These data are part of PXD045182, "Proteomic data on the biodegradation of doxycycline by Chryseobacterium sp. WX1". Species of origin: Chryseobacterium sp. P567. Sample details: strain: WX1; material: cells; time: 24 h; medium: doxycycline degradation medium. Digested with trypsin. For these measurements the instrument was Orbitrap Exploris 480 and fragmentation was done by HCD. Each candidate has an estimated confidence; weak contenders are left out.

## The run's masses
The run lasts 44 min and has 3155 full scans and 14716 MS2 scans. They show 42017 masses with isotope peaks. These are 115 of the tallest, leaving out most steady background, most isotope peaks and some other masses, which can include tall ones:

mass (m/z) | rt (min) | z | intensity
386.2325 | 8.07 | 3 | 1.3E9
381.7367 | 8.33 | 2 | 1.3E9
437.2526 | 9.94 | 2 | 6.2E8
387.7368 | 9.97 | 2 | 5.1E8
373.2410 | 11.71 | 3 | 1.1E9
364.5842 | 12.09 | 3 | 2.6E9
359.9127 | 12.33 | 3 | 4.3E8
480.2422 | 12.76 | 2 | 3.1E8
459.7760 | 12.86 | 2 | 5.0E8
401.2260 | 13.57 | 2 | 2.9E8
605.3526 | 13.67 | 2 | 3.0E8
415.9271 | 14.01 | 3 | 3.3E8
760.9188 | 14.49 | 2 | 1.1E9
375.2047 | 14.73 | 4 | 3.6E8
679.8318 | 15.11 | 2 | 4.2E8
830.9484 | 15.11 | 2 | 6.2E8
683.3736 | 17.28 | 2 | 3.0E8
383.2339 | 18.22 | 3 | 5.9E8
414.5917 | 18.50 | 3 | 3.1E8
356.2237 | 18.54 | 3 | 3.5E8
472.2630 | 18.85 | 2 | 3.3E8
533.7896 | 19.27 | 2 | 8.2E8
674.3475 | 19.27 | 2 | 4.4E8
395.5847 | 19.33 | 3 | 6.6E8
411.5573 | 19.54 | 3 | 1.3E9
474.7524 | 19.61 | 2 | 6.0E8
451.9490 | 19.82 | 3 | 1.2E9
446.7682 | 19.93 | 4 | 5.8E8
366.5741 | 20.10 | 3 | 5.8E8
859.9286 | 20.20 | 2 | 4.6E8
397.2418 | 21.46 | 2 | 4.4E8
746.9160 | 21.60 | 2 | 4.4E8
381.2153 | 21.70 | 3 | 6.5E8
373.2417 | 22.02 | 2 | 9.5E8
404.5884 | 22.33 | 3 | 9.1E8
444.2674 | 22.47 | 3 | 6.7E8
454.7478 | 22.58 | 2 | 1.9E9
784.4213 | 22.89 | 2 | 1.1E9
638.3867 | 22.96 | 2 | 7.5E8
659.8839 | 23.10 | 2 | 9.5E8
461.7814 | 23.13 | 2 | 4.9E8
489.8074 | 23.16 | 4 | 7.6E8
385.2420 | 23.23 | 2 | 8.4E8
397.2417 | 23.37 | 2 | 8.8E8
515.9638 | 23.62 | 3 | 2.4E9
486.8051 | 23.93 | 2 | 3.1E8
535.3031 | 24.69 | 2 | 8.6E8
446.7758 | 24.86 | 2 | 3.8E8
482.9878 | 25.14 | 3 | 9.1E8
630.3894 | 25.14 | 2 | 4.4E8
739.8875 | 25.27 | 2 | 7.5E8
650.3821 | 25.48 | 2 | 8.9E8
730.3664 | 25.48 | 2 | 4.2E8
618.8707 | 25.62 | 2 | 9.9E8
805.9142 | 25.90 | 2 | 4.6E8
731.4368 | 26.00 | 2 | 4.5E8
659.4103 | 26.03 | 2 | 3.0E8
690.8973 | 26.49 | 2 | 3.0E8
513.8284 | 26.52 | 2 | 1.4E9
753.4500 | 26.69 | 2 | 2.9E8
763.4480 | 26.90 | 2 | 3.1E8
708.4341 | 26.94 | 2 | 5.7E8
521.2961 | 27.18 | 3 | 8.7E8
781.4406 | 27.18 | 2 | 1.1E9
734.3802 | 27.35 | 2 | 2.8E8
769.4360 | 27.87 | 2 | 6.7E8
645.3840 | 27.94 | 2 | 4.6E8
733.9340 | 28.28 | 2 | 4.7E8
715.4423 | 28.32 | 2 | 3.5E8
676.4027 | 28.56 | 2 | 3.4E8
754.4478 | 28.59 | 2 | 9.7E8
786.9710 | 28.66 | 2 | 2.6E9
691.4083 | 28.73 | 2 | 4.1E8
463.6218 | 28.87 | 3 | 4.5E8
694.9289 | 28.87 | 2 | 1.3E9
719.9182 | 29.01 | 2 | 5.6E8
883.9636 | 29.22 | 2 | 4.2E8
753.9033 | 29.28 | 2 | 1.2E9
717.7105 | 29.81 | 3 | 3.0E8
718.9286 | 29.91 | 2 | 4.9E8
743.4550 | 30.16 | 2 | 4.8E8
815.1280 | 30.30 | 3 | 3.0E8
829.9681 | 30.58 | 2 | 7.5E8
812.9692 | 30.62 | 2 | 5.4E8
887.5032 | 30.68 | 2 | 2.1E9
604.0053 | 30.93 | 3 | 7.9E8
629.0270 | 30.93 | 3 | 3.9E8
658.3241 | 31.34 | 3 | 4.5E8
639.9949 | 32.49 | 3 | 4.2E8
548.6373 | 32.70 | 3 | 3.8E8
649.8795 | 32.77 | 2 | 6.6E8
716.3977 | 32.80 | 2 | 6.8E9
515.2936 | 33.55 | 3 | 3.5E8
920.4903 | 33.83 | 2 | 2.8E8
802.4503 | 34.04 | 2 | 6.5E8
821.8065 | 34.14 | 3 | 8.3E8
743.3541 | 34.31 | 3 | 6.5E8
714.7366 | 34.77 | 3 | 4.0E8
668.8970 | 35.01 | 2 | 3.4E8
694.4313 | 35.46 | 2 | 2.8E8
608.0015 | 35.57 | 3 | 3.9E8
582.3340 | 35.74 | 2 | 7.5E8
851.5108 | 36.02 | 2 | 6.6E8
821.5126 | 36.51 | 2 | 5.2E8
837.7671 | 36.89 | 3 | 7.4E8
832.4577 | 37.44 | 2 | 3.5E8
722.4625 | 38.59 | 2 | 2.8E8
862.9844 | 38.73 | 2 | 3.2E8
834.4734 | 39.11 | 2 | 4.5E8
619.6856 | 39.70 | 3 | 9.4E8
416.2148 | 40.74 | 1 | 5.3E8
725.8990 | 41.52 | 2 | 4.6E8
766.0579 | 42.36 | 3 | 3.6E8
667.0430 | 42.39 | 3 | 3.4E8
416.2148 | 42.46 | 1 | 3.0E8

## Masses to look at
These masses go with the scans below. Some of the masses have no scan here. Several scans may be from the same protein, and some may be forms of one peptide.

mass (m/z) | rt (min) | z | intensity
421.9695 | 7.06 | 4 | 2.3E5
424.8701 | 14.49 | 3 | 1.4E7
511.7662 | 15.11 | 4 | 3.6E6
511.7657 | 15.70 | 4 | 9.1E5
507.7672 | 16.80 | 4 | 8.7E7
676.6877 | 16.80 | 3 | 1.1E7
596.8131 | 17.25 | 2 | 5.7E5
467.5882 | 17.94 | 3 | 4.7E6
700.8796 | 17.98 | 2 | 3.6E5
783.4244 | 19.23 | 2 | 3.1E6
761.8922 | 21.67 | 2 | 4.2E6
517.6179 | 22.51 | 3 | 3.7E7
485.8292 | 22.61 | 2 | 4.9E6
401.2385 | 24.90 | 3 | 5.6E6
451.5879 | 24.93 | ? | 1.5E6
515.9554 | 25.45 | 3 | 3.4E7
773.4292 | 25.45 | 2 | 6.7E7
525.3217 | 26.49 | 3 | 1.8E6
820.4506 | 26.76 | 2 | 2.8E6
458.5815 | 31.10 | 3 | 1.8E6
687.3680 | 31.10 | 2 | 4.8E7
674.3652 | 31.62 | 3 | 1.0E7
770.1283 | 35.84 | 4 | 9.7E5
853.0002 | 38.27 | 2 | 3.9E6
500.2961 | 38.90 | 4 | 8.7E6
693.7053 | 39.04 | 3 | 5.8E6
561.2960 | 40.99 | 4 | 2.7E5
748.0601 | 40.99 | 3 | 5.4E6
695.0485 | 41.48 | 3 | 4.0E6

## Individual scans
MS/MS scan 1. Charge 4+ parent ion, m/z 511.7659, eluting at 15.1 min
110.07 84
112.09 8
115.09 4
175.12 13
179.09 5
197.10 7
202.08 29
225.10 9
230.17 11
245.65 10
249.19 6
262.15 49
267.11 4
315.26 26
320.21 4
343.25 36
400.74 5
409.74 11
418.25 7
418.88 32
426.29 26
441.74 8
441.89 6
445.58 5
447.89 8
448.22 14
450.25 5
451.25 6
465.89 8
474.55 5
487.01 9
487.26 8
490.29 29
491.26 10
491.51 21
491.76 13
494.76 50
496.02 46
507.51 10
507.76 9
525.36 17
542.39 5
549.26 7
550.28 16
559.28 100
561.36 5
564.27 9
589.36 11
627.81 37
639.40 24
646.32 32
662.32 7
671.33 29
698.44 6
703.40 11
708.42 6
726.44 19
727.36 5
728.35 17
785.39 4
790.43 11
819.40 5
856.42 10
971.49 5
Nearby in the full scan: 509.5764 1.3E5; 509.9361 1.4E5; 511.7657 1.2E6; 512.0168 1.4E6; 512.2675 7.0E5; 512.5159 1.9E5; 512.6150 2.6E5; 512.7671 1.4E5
Rank 1: (tmt)-IM(ox)VNSHESVRPTGESR
Probability: 99%
Runners-up: none found
Interpreted peaks:
110.07  immonium H
112.09  immonium R-NH3
175.12  y1
197.10  int. SH-CO
225.10  int. SH
230.17  cleaved tag
262.15  y2
267.11  int. HE
315.26  a1
343.25  b1
418.88  y11+++
426.29  b2-CH4SO
447.89  y12+++
448.22  y4
451.25  y8++
490.29  b2
494.76  y9++
507.51  p-NH3++++
507.76  p-NH3++++ isotope
525.36  b3-CH4SO
549.26  y5
550.28  y10-H2O++
559.28  y10++
561.36  a3
589.36  b3
627.81  y11++
639.40  b4-CH4SO
646.32  y6
662.32  y12-H2O++
671.33  y12++
703.40  b4
726.44  b5-CH4SO
728.35  y13++
785.39  y7-NH3
790.43  b5
971.49  y9-NH3

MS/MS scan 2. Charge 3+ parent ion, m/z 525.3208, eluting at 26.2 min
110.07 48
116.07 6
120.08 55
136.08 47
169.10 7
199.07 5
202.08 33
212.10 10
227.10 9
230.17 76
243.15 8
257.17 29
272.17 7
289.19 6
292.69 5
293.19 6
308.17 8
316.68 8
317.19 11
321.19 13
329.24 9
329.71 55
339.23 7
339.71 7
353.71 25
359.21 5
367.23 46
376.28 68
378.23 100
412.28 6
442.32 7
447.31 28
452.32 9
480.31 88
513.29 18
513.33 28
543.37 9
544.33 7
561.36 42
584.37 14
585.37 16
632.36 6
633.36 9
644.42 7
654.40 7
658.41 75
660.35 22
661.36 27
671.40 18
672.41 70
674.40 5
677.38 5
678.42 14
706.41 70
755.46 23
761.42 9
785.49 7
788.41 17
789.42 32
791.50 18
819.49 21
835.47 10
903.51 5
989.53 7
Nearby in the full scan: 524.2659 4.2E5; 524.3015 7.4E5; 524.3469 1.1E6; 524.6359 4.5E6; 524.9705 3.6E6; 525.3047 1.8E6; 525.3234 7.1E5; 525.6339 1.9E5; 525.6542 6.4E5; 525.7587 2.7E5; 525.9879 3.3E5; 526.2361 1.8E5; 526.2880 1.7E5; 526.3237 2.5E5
Rank 1: (tmt)-HLPEIPPNAK(tmt)
Probability: 99%
Runners-up: none found
Interpreted peaks:
110.07  immonium H
212.10  int. PN
227.10  int. PE
230.17  cleaved tag
289.19  b3++
321.19  y4-NH3++
329.71  y4++
339.23  a1
353.71  b4++
367.23  b1
376.28  y1
378.23  y5++
447.31  y2
452.32  a2
480.31  b2
544.33  y3-NH3
561.36  y3
658.41  y4
678.42  a4
706.41  b4
755.46  y5
791.50  a5
819.49  b5

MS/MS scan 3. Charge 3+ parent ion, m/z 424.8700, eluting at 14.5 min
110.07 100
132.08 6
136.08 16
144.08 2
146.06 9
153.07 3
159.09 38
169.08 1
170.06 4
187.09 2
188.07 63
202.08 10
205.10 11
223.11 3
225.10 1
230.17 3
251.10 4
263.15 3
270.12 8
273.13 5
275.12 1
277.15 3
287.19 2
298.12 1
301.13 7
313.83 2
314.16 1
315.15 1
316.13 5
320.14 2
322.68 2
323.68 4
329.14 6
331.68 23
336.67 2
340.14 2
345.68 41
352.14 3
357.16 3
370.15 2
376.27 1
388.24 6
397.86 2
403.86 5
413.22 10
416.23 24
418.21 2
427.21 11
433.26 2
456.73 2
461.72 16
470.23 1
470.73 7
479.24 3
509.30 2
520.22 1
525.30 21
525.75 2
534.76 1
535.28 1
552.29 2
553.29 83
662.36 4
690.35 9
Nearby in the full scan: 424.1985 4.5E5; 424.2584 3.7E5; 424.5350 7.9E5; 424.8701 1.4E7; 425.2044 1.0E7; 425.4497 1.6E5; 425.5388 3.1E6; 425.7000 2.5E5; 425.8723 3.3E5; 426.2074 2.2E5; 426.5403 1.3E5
Rank 1: (tmt)-GEHHYSQW
Probability: 99%
Runners-up: none found
Interpreted peaks:
110.07  immonium H
136.08  immonium Y
159.09  immonium W
187.09  y1-H2O
205.10  y1
223.11  int. YS-CO
230.17  cleaved tag
251.10  int. YS
273.13  int. HY-CO
275.12  int. HH
277.15  b3++
287.19  b1
301.13  int. HY
315.15  y2-H2O
316.13  y2-NH3
336.67  b4-H2O++
345.68  b4++
388.24  a2
416.23  b2
418.21  b5-H2O++
427.21  b5++
461.72  b6-H2O++
470.73  b6++
525.30  a3
525.75  b7-H2O++
534.76  b7++
535.28  b3-H2O
553.29  b3
662.36  a4
690.35  b4

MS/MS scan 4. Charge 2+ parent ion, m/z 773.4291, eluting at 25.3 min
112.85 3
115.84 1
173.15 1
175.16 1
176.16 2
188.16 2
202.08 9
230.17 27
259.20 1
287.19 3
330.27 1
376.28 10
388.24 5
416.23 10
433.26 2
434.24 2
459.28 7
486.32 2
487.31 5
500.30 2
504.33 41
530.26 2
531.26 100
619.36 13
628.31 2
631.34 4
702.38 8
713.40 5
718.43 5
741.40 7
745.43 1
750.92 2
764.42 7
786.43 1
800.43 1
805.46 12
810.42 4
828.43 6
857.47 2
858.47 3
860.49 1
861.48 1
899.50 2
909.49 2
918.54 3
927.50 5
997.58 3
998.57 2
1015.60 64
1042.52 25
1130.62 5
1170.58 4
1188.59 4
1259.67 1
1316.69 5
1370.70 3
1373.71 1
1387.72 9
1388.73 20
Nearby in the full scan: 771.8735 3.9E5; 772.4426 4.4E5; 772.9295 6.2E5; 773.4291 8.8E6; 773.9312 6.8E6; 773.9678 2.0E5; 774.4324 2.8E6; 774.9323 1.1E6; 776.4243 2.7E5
Rank 1: (tmt)-GEDPLSVDQK(tmt)
Probability: 99%
Runners-up: none found
Interpreted peaks:
230.17  cleaved tag
259.20  a1
287.19  b1
376.28  y1
388.24  a2
416.23  b2
486.32  y2-H2O
487.31  y2-NH3
504.33  y2
531.26  b3
619.36  y3
628.31  b4
713.40  a5
718.43  y4
741.40  b5
764.42  p-H2O++
800.43  a6
805.46  y5
810.42  b6-H2O
828.43  b6
899.50  a7
909.49  b7-H2O
918.54  y6
927.50  b7
997.58  y7-H2O
998.57  y7-NH3
1015.60  y7
1042.52  b8
1130.62  y8
1170.58  b9
1259.67  y9

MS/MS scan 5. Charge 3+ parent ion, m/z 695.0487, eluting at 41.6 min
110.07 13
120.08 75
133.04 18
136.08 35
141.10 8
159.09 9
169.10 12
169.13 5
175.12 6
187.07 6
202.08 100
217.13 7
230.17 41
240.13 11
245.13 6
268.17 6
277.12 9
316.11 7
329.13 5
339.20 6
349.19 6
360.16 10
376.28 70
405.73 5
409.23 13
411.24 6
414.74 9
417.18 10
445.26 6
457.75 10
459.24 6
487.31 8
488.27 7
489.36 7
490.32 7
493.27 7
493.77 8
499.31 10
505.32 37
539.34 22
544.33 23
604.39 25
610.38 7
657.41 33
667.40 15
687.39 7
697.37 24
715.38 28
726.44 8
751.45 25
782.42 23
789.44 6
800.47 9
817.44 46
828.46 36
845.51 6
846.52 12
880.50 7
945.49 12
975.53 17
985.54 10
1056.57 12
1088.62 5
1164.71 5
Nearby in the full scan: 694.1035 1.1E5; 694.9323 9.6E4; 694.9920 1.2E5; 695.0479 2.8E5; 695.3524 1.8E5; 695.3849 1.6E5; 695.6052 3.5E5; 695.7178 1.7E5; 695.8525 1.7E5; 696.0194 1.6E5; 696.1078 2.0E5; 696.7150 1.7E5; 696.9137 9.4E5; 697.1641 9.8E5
Rank 1: (tmt)-NTVIC(cam)PAAFEFVEK(tmt)
Probability: 99%
Runners-up: none found
Interpreted peaks:
120.08  immonium F
133.04  immonium C(cam)
230.17  cleaved tag
240.13  int. PAA
329.13  int. C(cam)PA
376.28  y1
445.26  b2
487.31  y2-H2O
505.32  y2
544.33  b3
604.39  y3
657.41  b4
751.45  y4
789.44  a5
817.44  b5
880.50  y5
985.54  b7
1056.57  b8

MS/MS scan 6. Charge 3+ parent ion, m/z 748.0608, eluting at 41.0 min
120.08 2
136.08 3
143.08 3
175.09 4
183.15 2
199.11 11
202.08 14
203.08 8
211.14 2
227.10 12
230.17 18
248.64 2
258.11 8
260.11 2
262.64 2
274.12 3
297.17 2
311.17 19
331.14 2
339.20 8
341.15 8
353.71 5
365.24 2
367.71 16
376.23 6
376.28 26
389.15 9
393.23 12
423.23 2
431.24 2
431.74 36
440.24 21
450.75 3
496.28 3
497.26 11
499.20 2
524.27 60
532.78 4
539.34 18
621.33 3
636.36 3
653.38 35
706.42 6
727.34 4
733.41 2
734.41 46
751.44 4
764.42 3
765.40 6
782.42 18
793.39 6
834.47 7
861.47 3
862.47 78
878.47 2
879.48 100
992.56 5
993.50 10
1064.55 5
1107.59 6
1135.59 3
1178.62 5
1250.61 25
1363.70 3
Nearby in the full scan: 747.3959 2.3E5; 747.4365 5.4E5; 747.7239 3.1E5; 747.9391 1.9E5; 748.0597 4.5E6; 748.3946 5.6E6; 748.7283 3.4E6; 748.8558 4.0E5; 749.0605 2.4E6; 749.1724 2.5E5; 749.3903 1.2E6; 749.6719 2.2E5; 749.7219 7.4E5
Rank 1: (tmt)-YMPLQMAADLPENYK(tmt)
Probability: 99%
Runners-up: none found
Interpreted peaks:
136.08  immonium Y
143.08  int. AA
175.09  int. MA-CO
183.15  int. PL-CO
199.11  int. PE-CO
203.08  int. MA
211.14  int. PL
227.10  int. PE
230.17  cleaved tag
258.11  int. AAD
260.11  int. QM
274.12  int. MAA
331.14  int. QMA
339.20  int. PLQ
341.15  int. PEN
365.24  a1
376.28  y1
389.15  int. MAAD
393.23  b1
431.24  y5-H2O++
440.24  y5++
496.28  a2
524.27  b2
539.34  y2
621.33  b3
636.36  y3-NH3
653.38  y3
706.42  a4
734.41  b4
764.42  y4-H2O
765.40  y4-NH3
782.42  y4
834.47  a5
861.47  y5-H2O
862.47  b5
879.48  y5
992.56  y6
993.50  b6
1064.55  b7
1107.59  y7
1135.59  b8
1178.62  y8
1250.61  b9
1363.70  b10

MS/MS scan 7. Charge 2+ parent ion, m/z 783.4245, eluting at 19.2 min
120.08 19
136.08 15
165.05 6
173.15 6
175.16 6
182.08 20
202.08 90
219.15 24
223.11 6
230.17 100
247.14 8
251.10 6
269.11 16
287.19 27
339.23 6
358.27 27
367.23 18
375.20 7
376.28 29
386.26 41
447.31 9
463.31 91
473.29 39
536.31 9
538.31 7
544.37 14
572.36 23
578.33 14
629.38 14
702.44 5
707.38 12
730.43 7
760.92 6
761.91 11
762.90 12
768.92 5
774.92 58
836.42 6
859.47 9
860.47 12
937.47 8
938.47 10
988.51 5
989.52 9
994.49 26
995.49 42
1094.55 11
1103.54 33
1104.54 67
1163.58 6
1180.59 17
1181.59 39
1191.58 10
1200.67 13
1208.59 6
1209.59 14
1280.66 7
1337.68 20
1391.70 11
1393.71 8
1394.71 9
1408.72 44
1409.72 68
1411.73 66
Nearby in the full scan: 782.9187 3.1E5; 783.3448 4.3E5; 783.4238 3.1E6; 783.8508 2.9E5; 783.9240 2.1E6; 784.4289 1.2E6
Rank 1: (tmt)-GVSVGTEEDSK(tmt)
Probability: 99%
Runners-up: none found
Interpreted peaks:
230.17  cleaved tag
287.19  b1
358.27  a2
376.28  y1
386.26  b2
463.31  y2
473.29  b3
544.37  a4
572.36  b4
578.33  y3
629.38  b5
702.44  a6
707.38  y4
730.43  b6
836.42  y5
859.47  b7
937.47  y6
988.51  b8
994.49  y7
1103.54  b9
1180.59  y9

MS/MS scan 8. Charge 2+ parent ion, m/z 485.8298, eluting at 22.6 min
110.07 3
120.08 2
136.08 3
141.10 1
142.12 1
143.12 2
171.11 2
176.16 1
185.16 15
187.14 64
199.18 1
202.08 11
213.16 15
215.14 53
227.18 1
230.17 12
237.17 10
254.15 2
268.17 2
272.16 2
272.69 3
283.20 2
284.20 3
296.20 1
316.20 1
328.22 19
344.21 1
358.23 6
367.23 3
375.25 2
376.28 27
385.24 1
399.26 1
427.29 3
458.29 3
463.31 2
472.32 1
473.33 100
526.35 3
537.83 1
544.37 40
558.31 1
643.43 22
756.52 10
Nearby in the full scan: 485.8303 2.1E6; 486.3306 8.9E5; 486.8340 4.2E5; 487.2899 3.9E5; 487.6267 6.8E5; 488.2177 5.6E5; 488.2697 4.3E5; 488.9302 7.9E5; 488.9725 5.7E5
Rank 1: TIIVAPK(tmt)
Probability: 98%
Runners-up: none found
Interpreted peaks:
143.12  int. VA-CO
171.11  int. VA
185.16  int. IV-CO
187.14  a2
199.18  int. II-CO
213.16  int. IV
215.14  b2
227.18  int. II
230.17  cleaved tag
268.17  int. VAP
284.20  int. IVA
328.22  b3
376.28  y1
427.29  b4
473.33  y2
526.35  y3-H2O
544.37  y3
643.43  y4
756.52  y5

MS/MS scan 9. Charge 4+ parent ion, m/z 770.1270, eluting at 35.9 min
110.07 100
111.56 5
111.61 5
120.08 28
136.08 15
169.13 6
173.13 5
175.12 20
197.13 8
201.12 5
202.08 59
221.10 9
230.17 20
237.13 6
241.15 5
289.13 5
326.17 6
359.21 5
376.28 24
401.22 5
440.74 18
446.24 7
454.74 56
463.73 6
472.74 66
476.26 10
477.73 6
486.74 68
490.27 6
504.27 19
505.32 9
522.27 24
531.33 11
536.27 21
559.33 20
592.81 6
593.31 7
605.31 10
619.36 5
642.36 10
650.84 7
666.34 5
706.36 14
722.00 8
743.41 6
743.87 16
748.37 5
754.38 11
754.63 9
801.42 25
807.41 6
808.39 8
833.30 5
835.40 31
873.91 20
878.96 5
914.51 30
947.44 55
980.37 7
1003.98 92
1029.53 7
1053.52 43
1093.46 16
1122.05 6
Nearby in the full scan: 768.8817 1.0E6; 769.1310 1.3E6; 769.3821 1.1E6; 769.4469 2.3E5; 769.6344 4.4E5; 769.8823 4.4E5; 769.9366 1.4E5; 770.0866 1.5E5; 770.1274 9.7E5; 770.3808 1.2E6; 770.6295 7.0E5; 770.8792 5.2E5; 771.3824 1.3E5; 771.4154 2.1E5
Rank 1: (tmt)-ESIM(ox)EHVIFMEGERDDIPVEVAMR
Probability: 99%
Runners-up: none found
Interpreted peaks:
110.07  immonium H
120.08  immonium F
169.13  int. PV-CO
173.13  int. SI-CO
175.12  y1
197.13  int. PV
201.12  int. SI
230.17  cleaved tag
237.13  int. HV
289.13  y2-NH3
326.17  int. DIP
359.21  b1
401.22  y7++
446.24  b2
476.26  y4
477.73  b6-H2O++
486.74  b6++
531.33  a3
536.27  b7++
559.33  b3
592.81  b8++
593.31  b8++ isotope
605.31  y5
642.36  b4-CH4SO
650.84  y11++
666.34  b9++
706.36  b4
722.00  b16+++
743.87  y13++
748.37  y19+++
801.42  y7
807.41  a5
808.39  y14++
835.40  b5
873.91  y15++
914.51  y8
947.44  y16++
1003.98  y17++
1029.53  y9
1053.52  y18++
1122.05  y19++

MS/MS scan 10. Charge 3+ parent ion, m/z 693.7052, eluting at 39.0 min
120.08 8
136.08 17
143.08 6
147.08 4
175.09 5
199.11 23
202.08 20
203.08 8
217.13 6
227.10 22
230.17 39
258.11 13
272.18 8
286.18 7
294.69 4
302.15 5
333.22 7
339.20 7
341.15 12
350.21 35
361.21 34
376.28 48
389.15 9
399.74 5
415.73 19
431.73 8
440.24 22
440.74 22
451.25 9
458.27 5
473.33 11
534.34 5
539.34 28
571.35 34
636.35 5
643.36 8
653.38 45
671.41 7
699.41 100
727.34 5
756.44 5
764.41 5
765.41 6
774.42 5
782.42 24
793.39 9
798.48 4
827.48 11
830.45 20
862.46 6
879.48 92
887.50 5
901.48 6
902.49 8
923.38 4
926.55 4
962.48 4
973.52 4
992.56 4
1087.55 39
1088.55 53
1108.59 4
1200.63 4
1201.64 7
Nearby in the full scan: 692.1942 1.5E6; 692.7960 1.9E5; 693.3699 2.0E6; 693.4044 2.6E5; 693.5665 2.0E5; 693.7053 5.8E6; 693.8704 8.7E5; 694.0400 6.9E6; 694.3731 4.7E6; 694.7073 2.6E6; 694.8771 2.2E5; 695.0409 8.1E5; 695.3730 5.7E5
Relative to scan 6, this peptide measures about 163.07 Da lighter. Shared peaks include scan 6's y1, y2, y3, y4, y5, y5++ and y6. Moved by the same mass: scan 6's b2 to 361.21 (b1 here), b3 to 458.27 (b2 here), b4 to 571.35 (b3 here), b5 to 699.41 (b4 here), b6 to 830.45 (b5 here).
Rank 1: (tmt)-MPLQMAADLPENYK(tmt)
Probability: 99%
Runners-up: none found
Interpreted peaks:
136.08  immonium Y
143.08  int. AA
175.09  int. MA-CO
199.11  int. PE-CO
203.08  int. MA
227.10  int. PE
230.17  cleaved tag
258.11  int. AAD
333.22  a1
339.20  int. PLQ
341.15  int. PEN
361.21  b1
376.28  y1
389.15  int. MAAD
431.73  y5-NH3++
440.24  y5++
440.74  y5++ isotope
458.27  b2
539.34  y2
571.35  b3
636.35  y3-NH3
653.38  y3
671.41  a4
699.41  b4
764.41  y4-H2O
782.42  y4
830.45  b5
862.46  y5-NH3
879.48  y5
901.48  b6
992.56  y6
1087.55  b8
1200.63  b9

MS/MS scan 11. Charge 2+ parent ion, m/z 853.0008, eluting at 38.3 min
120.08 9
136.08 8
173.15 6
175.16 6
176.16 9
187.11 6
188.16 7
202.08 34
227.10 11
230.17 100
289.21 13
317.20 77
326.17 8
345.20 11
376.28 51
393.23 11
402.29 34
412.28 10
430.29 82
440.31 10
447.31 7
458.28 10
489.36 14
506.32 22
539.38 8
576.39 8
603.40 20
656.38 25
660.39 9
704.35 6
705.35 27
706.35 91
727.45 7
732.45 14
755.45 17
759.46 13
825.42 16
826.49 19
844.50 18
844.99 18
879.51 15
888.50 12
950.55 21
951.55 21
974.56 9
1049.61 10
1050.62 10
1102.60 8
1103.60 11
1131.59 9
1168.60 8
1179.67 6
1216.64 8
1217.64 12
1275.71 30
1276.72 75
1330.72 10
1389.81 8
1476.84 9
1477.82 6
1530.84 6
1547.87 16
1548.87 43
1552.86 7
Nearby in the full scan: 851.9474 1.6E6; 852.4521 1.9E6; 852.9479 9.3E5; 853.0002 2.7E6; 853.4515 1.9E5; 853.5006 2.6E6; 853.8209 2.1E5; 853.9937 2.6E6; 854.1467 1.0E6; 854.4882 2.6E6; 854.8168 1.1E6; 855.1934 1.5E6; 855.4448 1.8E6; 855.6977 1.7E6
Rank 1: (tmt)-SLPEVAFENIK(tmt)
Probability: 99%
Runners-up: none found
Interpreted peaks:
120.08  immonium F
230.17  cleaved tag
289.21  a1
317.20  b1
326.17  int. PEV
376.28  y1
402.29  a2
412.28  b2-H2O
430.29  b2
489.36  y2
603.40  y3
656.38  b4
727.45  a5
732.45  y4
755.45  b5
826.49  b6
879.51  y5
950.55  y6
951.55  y6 isotope
1049.61  y7
1050.62  y7 isotope
1102.60  b8
1216.64  b9
1275.71  y9

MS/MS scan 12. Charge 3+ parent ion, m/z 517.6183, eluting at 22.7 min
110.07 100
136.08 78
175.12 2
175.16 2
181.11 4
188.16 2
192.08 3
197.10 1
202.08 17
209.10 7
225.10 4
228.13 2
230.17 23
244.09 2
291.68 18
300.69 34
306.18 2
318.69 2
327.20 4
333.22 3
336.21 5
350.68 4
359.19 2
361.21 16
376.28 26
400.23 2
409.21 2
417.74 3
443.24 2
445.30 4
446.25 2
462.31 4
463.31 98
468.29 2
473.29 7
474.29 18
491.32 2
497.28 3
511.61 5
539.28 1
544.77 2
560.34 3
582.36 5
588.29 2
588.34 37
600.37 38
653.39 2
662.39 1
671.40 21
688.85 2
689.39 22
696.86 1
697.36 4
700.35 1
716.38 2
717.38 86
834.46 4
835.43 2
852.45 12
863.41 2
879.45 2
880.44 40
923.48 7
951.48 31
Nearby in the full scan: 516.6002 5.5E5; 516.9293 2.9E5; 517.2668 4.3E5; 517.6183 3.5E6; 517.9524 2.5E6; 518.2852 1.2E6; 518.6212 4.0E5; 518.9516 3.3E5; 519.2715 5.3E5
Rank 1: (tmt)-MLNEYAHSK(tmt)
Probability: 99%
Runners-up: none found
Interpreted peaks:
110.07  immonium H
136.08  immonium Y
181.11  int. AH-CO
197.10  int. HS-CO
209.10  int. AH
225.10  int. HS
228.13  int. LN
230.17  cleaved tag
244.09  int. NE
291.68  y3-H2O++
300.69  y3++
327.20  y4-H2O++
333.22  a1
336.21  y4++
361.21  b1
376.28  y1
417.74  y5++
445.30  y2-H2O
463.31  y2
474.29  b2
511.61  p-H2O+++
539.28  y7++
544.77  b7++
560.34  a3
582.36  y3-H2O
588.29  b8++
588.34  b3
600.37  y3
653.39  y4-H2O
671.40  y4
689.39  a4
700.35  b4-NH3
717.38  b4
834.46  y5
852.45  a5
863.41  b5-NH3
880.44  b5
923.48  a6
951.48  b6

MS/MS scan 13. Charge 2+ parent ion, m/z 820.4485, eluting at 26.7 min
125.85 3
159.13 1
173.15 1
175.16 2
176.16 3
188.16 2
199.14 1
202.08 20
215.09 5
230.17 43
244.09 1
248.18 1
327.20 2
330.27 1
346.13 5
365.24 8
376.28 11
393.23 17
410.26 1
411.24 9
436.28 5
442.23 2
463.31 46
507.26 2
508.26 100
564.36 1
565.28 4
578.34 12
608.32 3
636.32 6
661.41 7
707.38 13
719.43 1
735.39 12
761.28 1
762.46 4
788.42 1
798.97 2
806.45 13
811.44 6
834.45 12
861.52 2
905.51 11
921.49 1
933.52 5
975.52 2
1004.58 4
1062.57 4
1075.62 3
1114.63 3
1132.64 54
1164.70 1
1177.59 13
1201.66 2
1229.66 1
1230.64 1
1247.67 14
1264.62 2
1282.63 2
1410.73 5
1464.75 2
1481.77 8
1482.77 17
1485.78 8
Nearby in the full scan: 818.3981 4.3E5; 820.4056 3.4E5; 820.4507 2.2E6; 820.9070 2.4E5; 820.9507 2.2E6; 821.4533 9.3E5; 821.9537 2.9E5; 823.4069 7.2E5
Rank 1: (tmt)-YN(deam)GAVVVEDSK(tmt)
Probability: 99%
Runners-up: none found
Interpreted peaks:
199.14  int. VV
230.17  cleaved tag
244.09  int. N(deam)GA
327.20  int. GAVV
365.24  a1
376.28  y1
393.23  b1
463.31  y2
508.26  b2
565.28  b3
578.34  y3
608.32  a4
636.32  b4
707.38  y4
735.39  b5
806.45  y5
811.44  p-H2O++
834.45  b6
905.51  y6
933.52  b7
1004.58  y7
1062.57  b8
1075.62  y8
1114.63  y9-H2O
1132.64  y9
1177.59  b9
1229.66  y10-H2O
1230.64  y10-NH3
1247.67  y10
1264.62  b10

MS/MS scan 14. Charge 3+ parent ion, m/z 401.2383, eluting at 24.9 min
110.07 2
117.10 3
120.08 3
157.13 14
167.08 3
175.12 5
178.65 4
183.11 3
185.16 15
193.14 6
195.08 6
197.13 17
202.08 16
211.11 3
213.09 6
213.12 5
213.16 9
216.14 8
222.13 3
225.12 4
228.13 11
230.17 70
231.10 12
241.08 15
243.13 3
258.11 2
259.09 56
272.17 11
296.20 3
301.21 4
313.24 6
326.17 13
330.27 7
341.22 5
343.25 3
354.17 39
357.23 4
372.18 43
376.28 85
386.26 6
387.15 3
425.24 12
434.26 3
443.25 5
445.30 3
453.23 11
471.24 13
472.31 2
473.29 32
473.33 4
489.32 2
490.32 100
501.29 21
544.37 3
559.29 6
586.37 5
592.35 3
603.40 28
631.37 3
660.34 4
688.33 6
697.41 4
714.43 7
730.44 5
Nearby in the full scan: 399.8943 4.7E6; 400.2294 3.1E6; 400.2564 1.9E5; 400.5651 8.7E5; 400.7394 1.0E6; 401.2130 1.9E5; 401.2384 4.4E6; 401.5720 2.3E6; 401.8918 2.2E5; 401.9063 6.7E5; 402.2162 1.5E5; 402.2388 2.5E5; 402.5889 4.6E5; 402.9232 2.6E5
Rank 1: EELVQLNK(tmt)
Probability: 99%
Runners-up: none found
Interpreted peaks:
185.16  int. LV-CO
213.16  int. LV
225.12  int. EL-H2O
228.13  int. VQ
230.17  cleaved tag
231.10  a2
241.08  b2-H2O
243.13  int. EL
259.09  b2
341.22  int. LVQ
354.17  b3-H2O
372.18  b3
376.28  y1
443.25  a4
453.23  b4-H2O
471.24  b4
472.31  y6++
473.29  y2-NH3
490.32  y2
586.37  y3-NH3
603.40  y3
714.43  y4-NH3

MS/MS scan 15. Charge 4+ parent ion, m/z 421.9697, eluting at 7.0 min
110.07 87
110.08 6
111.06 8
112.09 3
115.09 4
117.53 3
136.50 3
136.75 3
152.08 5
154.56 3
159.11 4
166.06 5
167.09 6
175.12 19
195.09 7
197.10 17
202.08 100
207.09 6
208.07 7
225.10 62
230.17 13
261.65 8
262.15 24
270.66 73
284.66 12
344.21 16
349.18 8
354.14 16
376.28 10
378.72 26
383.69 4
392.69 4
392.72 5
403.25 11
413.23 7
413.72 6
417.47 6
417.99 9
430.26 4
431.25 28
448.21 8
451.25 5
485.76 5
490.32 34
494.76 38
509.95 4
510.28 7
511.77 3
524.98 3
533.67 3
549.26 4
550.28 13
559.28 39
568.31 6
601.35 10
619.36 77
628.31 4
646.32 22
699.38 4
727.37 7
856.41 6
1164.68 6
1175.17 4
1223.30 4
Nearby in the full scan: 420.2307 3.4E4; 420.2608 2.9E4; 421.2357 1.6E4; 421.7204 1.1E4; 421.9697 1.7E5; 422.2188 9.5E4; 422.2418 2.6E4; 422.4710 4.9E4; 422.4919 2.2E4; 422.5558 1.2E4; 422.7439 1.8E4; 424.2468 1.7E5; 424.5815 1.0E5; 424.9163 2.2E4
Relative to scan 1, the neutral mass is about 359.18 Da lighter. Shared peaks include that scan's y1, y2, y4, y5, y6, y8++, y9++ and y10++. Moved by the same mass: scan 1's b4 to 344.21 (b1 here), b5 to 431.25 (b2 here).
Rank 1: (tmt)-NSHESVRPTGESR
Probability: 99%
Runners-up: none found
Interpreted peaks:
110.07  immonium H
112.09  immonium R-NH3
175.12  y1
230.17  cleaved tag
262.15  y2
284.66  b3++
344.21  b1
349.18  b4++
354.14  int. SHE
383.69  b5-H2O++
392.69  b5++
403.25  a2
413.23  b2-H2O
417.47  p-H2O++++
431.25  b2
448.21  y4
451.25  y8++
485.76  y9-H2O++
494.76  y9++
549.26  y5
550.28  y10-H2O++
559.28  y10++
568.31  b3
628.31  y6-H2O
646.32  y6

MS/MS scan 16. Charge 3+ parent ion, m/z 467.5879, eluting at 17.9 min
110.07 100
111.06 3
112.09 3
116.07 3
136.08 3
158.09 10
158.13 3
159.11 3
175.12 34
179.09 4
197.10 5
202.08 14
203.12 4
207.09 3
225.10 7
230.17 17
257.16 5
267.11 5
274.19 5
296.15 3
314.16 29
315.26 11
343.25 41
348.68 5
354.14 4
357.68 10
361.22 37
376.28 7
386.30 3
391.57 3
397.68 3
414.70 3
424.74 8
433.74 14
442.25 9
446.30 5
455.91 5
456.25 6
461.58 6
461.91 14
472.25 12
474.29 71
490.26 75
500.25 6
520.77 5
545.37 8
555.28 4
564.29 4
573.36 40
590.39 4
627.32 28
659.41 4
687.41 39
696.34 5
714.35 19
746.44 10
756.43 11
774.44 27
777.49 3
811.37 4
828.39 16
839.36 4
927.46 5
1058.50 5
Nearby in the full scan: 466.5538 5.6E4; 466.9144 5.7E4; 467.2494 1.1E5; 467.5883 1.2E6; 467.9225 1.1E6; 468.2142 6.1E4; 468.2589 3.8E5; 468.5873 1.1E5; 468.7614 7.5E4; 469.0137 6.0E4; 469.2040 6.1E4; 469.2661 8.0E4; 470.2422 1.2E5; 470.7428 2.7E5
Rank 1: (tmt)-IMVNSHESVR
Probability: 99%
Runners-up: none found
Interpreted peaks:
110.07  immonium H
112.09  immonium R-NH3
158.09  y1-NH3
175.12  y1
197.10  int. SH-CO
207.09  int. SH-H2O
225.10  int. SH
230.17  cleaved tag
257.16  y2-NH3
267.11  int. HE
274.19  y2
314.16  y5++
315.26  a1
343.25  b1
348.68  y6-H2O++
354.14  int. SHE
357.68  y6++
361.22  y3
414.70  y7++
446.30  a2
456.25  b6++
461.58  p-H2O+++
461.91  p-NH3+++
472.25  y4-H2O
474.29  b2
490.26  y4
520.77  b7++
545.37  a3
555.28  b8-H2O++
564.29  b8++
573.36  b3
627.32  y5
659.41  a4
687.41  b4
696.34  y6-H2O
714.35  y6
746.44  a5
756.43  b5-H2O
774.44  b5
811.37  y7-NH3
828.39  y7
927.46  y8
1058.50  y9

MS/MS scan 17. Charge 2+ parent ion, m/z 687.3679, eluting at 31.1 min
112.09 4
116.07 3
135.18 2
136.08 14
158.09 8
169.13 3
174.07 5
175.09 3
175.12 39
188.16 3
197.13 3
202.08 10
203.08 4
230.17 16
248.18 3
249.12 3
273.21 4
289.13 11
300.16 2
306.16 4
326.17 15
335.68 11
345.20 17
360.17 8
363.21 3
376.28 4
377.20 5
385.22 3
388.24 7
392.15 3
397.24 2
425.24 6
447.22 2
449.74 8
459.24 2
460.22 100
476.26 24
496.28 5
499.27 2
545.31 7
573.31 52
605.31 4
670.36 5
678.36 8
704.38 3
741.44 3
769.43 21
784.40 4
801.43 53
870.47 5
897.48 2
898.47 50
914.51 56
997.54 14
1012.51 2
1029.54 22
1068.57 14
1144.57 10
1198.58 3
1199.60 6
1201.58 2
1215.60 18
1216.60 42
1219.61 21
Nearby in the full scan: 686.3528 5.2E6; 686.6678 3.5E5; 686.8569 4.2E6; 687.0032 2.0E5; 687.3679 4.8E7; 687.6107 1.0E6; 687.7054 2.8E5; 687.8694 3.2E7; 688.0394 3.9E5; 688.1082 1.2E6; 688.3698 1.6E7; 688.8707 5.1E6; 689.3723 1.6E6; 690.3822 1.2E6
Compared with scan 9, this peptide measures about 1703.76 Da lighter. Shared peaks include scan 9's y1, y4, y5, y7, y8 and y9.
Rank 1: (tmt)-DDIPVEVAMR
Probability: 99%
Runners-up: none found
Interpreted peaks:
112.09  immonium R-NH3
158.09  y1-NH3
169.13  int. PV-CO
175.09  int. AM-CO
175.12  y1
197.13  int. PV
203.08  int. AM
230.17  cleaved tag
289.13  y2-NH3
300.16  int. EVA
306.16  y2
326.17  int. DIP
345.20  b1
360.17  y3-NH3
377.20  y3
425.24  int. DIPV
459.24  y4-NH3
460.22  b2
476.26  y4
496.28  int. PVEVA
545.31  a3
573.31  b3
605.31  y5
670.36  b4
678.36  p-H2O++
704.38  y6
769.43  b5
784.40  y7-NH3
801.43  y7
870.47  a6
897.48  y8-NH3
898.47  b6
914.51  y8
997.54  b7
1012.51  y9-NH3
1029.54  y9
1068.57  b8

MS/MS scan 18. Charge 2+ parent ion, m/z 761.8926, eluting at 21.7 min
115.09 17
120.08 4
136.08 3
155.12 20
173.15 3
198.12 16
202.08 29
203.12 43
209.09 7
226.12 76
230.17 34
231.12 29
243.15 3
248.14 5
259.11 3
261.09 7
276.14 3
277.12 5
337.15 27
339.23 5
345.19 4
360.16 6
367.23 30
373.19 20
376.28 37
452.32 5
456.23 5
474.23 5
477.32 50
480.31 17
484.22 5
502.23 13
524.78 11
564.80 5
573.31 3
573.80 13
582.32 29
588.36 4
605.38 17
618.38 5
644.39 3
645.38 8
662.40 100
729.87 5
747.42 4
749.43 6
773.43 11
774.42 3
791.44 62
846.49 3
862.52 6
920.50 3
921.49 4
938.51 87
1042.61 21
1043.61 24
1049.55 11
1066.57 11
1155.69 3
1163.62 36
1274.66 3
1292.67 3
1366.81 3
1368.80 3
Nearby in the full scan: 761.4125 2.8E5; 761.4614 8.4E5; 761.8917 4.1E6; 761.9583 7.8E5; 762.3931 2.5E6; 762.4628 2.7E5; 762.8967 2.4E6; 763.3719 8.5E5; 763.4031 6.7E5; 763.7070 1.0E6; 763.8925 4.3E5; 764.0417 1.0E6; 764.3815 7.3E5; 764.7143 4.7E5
Rank 1: VMEPQFEGQTK(tmt)
Probability: 99%
Runners-up: none found
Interpreted peaks:
120.08  immonium F
198.12  int. PQ-CO
203.12  a2
226.12  int. PQ
230.17  cleaved tag
231.12  b2
248.14  int. QF-CO
259.11  int. FE-H2O
261.09  int. ME
276.14  int. QF
277.12  int. FE
360.16  b3
373.19  int. PQF
376.28  y1
477.32  y2
502.23  int. EPQF
524.78  y7-H2O++
573.31  y8-H2O++
573.80  y8-NH3++
582.32  y8++
588.36  y3-NH3
605.38  y3
644.39  y4-H2O
645.38  y4-NH3
662.40  y4
773.43  y5-H2O
774.42  y5-NH3
791.44  y5
920.50  y6-H2O
921.49  y6-NH3
938.51  y6
1049.55  y7-NH3
1066.57  y7
1163.62  y8
1274.66  y9-H2O
1292.67  y9

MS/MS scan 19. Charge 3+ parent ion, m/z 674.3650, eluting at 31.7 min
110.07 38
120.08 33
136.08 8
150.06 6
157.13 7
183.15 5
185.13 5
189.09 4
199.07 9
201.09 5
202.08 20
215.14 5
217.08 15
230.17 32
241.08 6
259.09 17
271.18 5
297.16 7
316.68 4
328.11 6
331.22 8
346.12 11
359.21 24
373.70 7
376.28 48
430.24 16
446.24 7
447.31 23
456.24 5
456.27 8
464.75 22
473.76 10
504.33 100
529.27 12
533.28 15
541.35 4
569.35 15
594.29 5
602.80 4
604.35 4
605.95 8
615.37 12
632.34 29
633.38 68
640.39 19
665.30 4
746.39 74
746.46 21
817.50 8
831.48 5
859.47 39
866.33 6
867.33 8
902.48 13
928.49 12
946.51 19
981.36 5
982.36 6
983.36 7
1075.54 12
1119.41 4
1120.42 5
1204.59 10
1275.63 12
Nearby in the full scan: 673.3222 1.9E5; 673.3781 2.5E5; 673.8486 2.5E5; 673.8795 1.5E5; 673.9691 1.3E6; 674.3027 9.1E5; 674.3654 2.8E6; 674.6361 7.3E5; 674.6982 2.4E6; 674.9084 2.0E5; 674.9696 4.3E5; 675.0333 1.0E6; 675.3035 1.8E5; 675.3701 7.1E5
Rank 1: (tmt)-TDSVNLSQ(deam)EAIEGAK(tmt)
Probability: 99%
Runners-up: none found
Interpreted peaks:
157.13  int. AI-CO
185.13  int. AI
189.09  int. SQ(deam)-CO
199.07  int. SQ(deam)-H2O
201.09  int. EA
217.08  int. SQ(deam)
230.17  cleaved tag
241.08  int. Q(deam)E-H2O
259.09  int. Q(deam)E
328.11  int. SQ(deam)E-H2O
331.22  b1
346.12  int. SQ(deam)E
376.28  y1
446.24  b2
447.31  y2
504.33  y3
533.28  b3
604.35  a4
615.37  y4-H2O
632.34  b4
633.38  y4
746.39  b5
746.46  y5
817.50  y6
831.48  a6
859.47  b6
928.49  b7-H2O
946.51  b7
1075.54  b8
1204.59  b9
1275.63  b10

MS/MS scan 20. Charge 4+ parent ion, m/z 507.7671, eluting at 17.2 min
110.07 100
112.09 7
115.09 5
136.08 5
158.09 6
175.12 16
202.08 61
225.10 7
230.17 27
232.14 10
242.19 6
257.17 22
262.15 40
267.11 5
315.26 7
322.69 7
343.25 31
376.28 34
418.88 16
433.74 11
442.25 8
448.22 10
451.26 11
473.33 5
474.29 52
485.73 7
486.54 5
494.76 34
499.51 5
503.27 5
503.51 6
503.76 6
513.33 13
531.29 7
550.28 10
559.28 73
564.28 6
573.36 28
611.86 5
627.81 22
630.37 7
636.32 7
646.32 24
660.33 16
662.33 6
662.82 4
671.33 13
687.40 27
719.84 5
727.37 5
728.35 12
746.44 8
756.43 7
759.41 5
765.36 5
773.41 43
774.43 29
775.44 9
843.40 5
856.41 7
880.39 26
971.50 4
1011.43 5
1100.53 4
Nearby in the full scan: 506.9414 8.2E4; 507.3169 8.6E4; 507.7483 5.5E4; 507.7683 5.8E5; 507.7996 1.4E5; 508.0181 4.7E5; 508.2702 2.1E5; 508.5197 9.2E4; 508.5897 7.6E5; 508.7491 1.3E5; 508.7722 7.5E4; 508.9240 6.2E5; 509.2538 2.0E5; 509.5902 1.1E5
Relative to scan 1, the neutral mass is about 16.00 Da lighter. The peaks in common include scan 1's y4, y6, y9++, y10++, y11++, y11+++, y12++ and y13++. Shifted by that mass: scan 1's b2 to 474.29, b3 to 573.36, b4 to 687.40.
Rank 1: (tmt)-IMVNSHESVRPTGESR
Probability: 99%
Runners-up: none found
Interpreted peaks:
110.07  immonium H
112.09  immonium R-NH3
158.09  y1-NH3
175.12  y1
225.10  int. SH
230.17  cleaved tag
262.15  y2
267.11  int. HE
315.26  a1
343.25  b1
418.88  y11+++
448.22  y4
474.29  b2
494.76  y9++
503.27  p-H2O++++
503.51  p-NH3++++
503.76  p-NH3++++ isotope
550.28  y10-H2O++
559.28  y10++
573.36  b3
627.81  y11++
646.32  y6
662.33  y12-H2O++
662.82  y12-NH3++
671.33  y12++
687.40  b4
719.84  y13-NH3++
728.35  y13++
756.43  b5-H2O
843.40  y15++
971.50  y9-NH3
1100.53  y10-NH3
Probable co-eluting peptide: (tmt)-YNEEDMHK(tmt)/3 at m/z 508.59, with y1 376.28, y2 513.33, b3 636.32, y4 759.41, b4 765.36, b5 880.39, b6 1011.43

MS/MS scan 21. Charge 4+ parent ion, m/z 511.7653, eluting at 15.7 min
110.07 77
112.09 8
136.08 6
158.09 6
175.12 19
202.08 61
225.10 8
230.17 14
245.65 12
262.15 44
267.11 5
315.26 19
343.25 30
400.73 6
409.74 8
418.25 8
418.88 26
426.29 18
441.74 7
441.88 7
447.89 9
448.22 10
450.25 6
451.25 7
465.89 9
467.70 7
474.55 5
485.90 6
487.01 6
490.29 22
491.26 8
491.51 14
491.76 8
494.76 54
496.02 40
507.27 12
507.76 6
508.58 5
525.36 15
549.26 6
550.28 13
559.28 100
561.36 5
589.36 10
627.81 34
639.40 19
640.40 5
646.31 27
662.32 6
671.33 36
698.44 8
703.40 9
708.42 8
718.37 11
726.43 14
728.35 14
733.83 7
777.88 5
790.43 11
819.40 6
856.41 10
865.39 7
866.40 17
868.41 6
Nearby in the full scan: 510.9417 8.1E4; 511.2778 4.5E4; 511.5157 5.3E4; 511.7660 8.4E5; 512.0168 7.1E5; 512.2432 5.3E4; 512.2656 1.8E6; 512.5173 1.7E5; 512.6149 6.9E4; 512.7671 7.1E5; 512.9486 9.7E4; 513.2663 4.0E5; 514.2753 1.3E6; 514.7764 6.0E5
The same precursor as scan 1. Recurring here: scan 1's y8++, y9++, y10++, y11++, y11+++, y12++, y12+++ and y13++.
Rank 1: (tmt)-IM(ox)VNSHESVRPTGESR
Probability: 99%
Runners-up: none found
Interpreted peaks:
110.07  immonium H
112.09  immonium R-NH3
158.09  y1-NH3
175.12  y1
225.10  int. SH
230.17  cleaved tag
262.15  y2
267.11  int. HE
315.26  a1
343.25  b1
418.88  y11+++
426.29  b2-CH4SO
447.89  y12+++
448.22  y4
451.25  y8++
485.90  y13+++
490.29  b2
494.76  y9++
525.36  b3-CH4SO
549.26  y5
550.28  y10-H2O++
559.28  y10++
561.36  a3
589.36  b3
627.81  y11++
639.40  b4-CH4SO
646.31  y6
662.32  y12-H2O++
671.33  y12++
703.40  b4
726.43  b5-CH4SO
728.35  y13++
777.88  y14++
790.43  b5

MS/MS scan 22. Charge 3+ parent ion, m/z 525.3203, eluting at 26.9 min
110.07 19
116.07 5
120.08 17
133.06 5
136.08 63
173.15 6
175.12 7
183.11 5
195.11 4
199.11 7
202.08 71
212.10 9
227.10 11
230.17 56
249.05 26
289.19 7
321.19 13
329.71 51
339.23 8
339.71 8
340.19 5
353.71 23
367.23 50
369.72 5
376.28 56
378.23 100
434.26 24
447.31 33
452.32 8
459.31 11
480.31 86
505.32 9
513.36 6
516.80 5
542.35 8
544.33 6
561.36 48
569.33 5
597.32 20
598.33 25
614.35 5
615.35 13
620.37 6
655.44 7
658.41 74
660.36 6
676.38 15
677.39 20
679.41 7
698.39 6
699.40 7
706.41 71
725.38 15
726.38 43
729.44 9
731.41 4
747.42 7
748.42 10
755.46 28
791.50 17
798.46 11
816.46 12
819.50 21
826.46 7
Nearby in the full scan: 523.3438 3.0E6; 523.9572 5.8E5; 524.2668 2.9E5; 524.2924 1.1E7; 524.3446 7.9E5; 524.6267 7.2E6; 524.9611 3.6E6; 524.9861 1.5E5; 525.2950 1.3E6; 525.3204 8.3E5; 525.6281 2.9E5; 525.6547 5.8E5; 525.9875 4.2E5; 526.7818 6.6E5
Same precursor as scan 2. Recurring here: that scan's b5, y1, y2, y3, y4, y4++, y5 and y5++.
Rank 1: (tmt)-HLPEIPPNAK(tmt)
Probability: 99%
Runners-up: none found
Interpreted peaks:
110.07  immonium H
195.11  int. PP
199.11  int. PE-CO
212.10  int. PN
227.10  int. PE
230.17  cleaved tag
289.19  b3++
321.19  y4-NH3++
329.71  y4++
339.23  a1
340.19  int. LPE
353.71  b4++
367.23  b1
369.72  y5-NH3++
376.28  y1
378.23  y5++
447.31  y2
452.32  a2
480.31  b2
544.33  y3-NH3
561.36  y3
658.41  y4
706.41  b4
755.46  y5
791.50  a5
819.50  b5

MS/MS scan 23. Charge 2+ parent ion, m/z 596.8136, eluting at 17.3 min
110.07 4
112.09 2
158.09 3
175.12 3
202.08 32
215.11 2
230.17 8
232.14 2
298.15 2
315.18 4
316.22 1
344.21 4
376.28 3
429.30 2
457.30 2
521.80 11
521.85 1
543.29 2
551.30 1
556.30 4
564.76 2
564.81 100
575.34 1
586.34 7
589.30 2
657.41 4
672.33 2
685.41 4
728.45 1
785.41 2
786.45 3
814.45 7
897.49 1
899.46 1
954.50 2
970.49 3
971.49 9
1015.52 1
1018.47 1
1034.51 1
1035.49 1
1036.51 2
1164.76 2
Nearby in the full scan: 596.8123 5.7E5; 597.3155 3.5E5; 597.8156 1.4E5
Rank 1: (tmt)-NIEVEM(ox)GR
Probability: 95%
Runners-up: none found
Interpreted peaks:
112.09  immonium R-NH3
158.09  y1-NH3
175.12  y1
215.11  y2-NH3
230.17  cleaved tag
232.14  y2
315.18  y3-CH4SO
316.22  a1
344.21  b1
429.30  a2
457.30  b2
543.29  y5-CH4SO
564.81  p-CH4SO++
586.34  b3
657.41  a4
672.33  y6-CH4SO
685.41  b4
785.41  y7-CH4SO
786.45  a5
814.45  b5
897.49  b6-CH4SO

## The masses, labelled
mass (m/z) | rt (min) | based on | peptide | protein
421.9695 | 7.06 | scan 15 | (tmt)-NSHESVRPTGESR | Glycoside hydrolase family 97 protein (A0A411DLZ4)
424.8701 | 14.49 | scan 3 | (tmt)-GEHHYSQW | Glycoside hydrolase family 97 protein (A0A411DLZ4)
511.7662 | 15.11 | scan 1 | (tmt)-IM(ox)VNSHESVRPTGESR | Glycoside hydrolase family 97 protein (A0A411DLZ4)
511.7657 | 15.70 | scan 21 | (tmt)-IM(ox)VNSHESVRPTGESR | Glycoside hydrolase family 97 protein (A0A411DLZ4)
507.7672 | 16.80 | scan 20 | (tmt)-IMVNSHESVRPTGESR | Glycoside hydrolase family 97 protein (A0A411DLZ4)
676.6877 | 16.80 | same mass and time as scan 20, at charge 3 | (tmt)-IMVNSHESVRPTGESR | Glycoside hydrolase family 97 protein (A0A411DLZ4)
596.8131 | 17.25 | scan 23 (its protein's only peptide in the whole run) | (tmt)-NIEVEM(ox)GR | folK (rests on one peptide)
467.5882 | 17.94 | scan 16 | (tmt)-IMVNSHESVR | Glycoside hydrolase family 97 protein (A0A411DLZ4)
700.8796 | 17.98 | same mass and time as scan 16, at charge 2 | (tmt)-IMVNSHESVR | Glycoside hydrolase family 97 protein (A0A411DLZ4)
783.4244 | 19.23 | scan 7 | (tmt)-GVSVGTEEDSK(tmt) | gyrB
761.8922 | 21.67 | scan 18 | VMEPQFEGQTK(tmt) | gyrB
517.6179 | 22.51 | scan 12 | (tmt)-MLNEYAHSK(tmt) | Glycoside hydrolase family 97 protein (A0A411DLZ4)
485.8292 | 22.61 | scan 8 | TIIVAPK(tmt) | Glycoside hydrolase family 97 protein (A0A411DLZ4)
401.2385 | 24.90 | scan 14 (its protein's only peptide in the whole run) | EELVQLNK(tmt) | Universal stress protein (A0A411DJZ1) (rests on one peptide)
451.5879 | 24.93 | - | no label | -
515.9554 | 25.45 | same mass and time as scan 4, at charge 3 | (tmt)-GEDPLSVDQK(tmt) | topA
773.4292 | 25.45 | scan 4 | (tmt)-GEDPLSVDQK(tmt) | topA
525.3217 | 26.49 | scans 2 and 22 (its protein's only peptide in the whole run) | (tmt)-HLPEIPPNAK(tmt) | cysK (rests on one peptide)
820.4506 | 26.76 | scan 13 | (tmt)-YN(deam)GAVVVEDSK(tmt) | Glycoside hydrolase family 97 protein (A0A411DLZ4)
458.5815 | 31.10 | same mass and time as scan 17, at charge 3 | (tmt)-DDIPVEVAMR | gyrB
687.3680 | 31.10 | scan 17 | (tmt)-DDIPVEVAMR | gyrB
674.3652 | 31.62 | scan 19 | (tmt)-TDSVNLSQ(deam)EAIEGAK(tmt) | topA
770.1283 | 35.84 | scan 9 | (tmt)-ESIM(ox)EHVIFMEGERDDIPVEVAMR | gyrB
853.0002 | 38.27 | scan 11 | (tmt)-SLPEVAFENIK(tmt) | dapB
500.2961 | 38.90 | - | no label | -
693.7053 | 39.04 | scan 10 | (tmt)-MPLQMAADLPENYK(tmt) | Glycoside hydrolase family 97 protein (A0A411DLZ4)
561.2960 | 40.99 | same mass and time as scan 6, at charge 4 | (tmt)-YMPLQMAADLPENYK(tmt) | Glycoside hydrolase family 97 protein (A0A411DLZ4)
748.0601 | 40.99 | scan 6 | (tmt)-YMPLQMAADLPENYK(tmt) | Glycoside hydrolase family 97 protein (A0A411DLZ4)
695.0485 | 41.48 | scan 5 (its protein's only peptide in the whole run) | (tmt)-NTVIC(cam)PAAFEFVEK(tmt) | YkgJ family cysteine cluster protein (A0A411DRM6) (rests on one peptide)

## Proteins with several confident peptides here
- Scans 1, 3, 6, 8, 10, 12, 13, 15, 16, 20 and 21: 9 peptides of Glycoside hydrolase family 97 protein (EU348_09380, A0A411DLZ4, Chryseobacterium indologenes). These scans cover residues 47-57, 283-289, 413-421, 469-476, 493-508 and 585-599 of its 718 residues.
- Scans 4 and 19: 2 peptides of DNA topoisomerase 1 (topA, A0A411DNY2, Chryseobacterium indologenes). These scans cover residues 286-300 and 680-689 of its 858 residues.
- Scans 7, 9, 17 and 18: 4 peptides of DNA gyrase subunit B (gyrB, A0A411DLW2, Chryseobacterium indologenes). These scans cover residues 239-262, 332-342 and 480-490 of its 644 residues.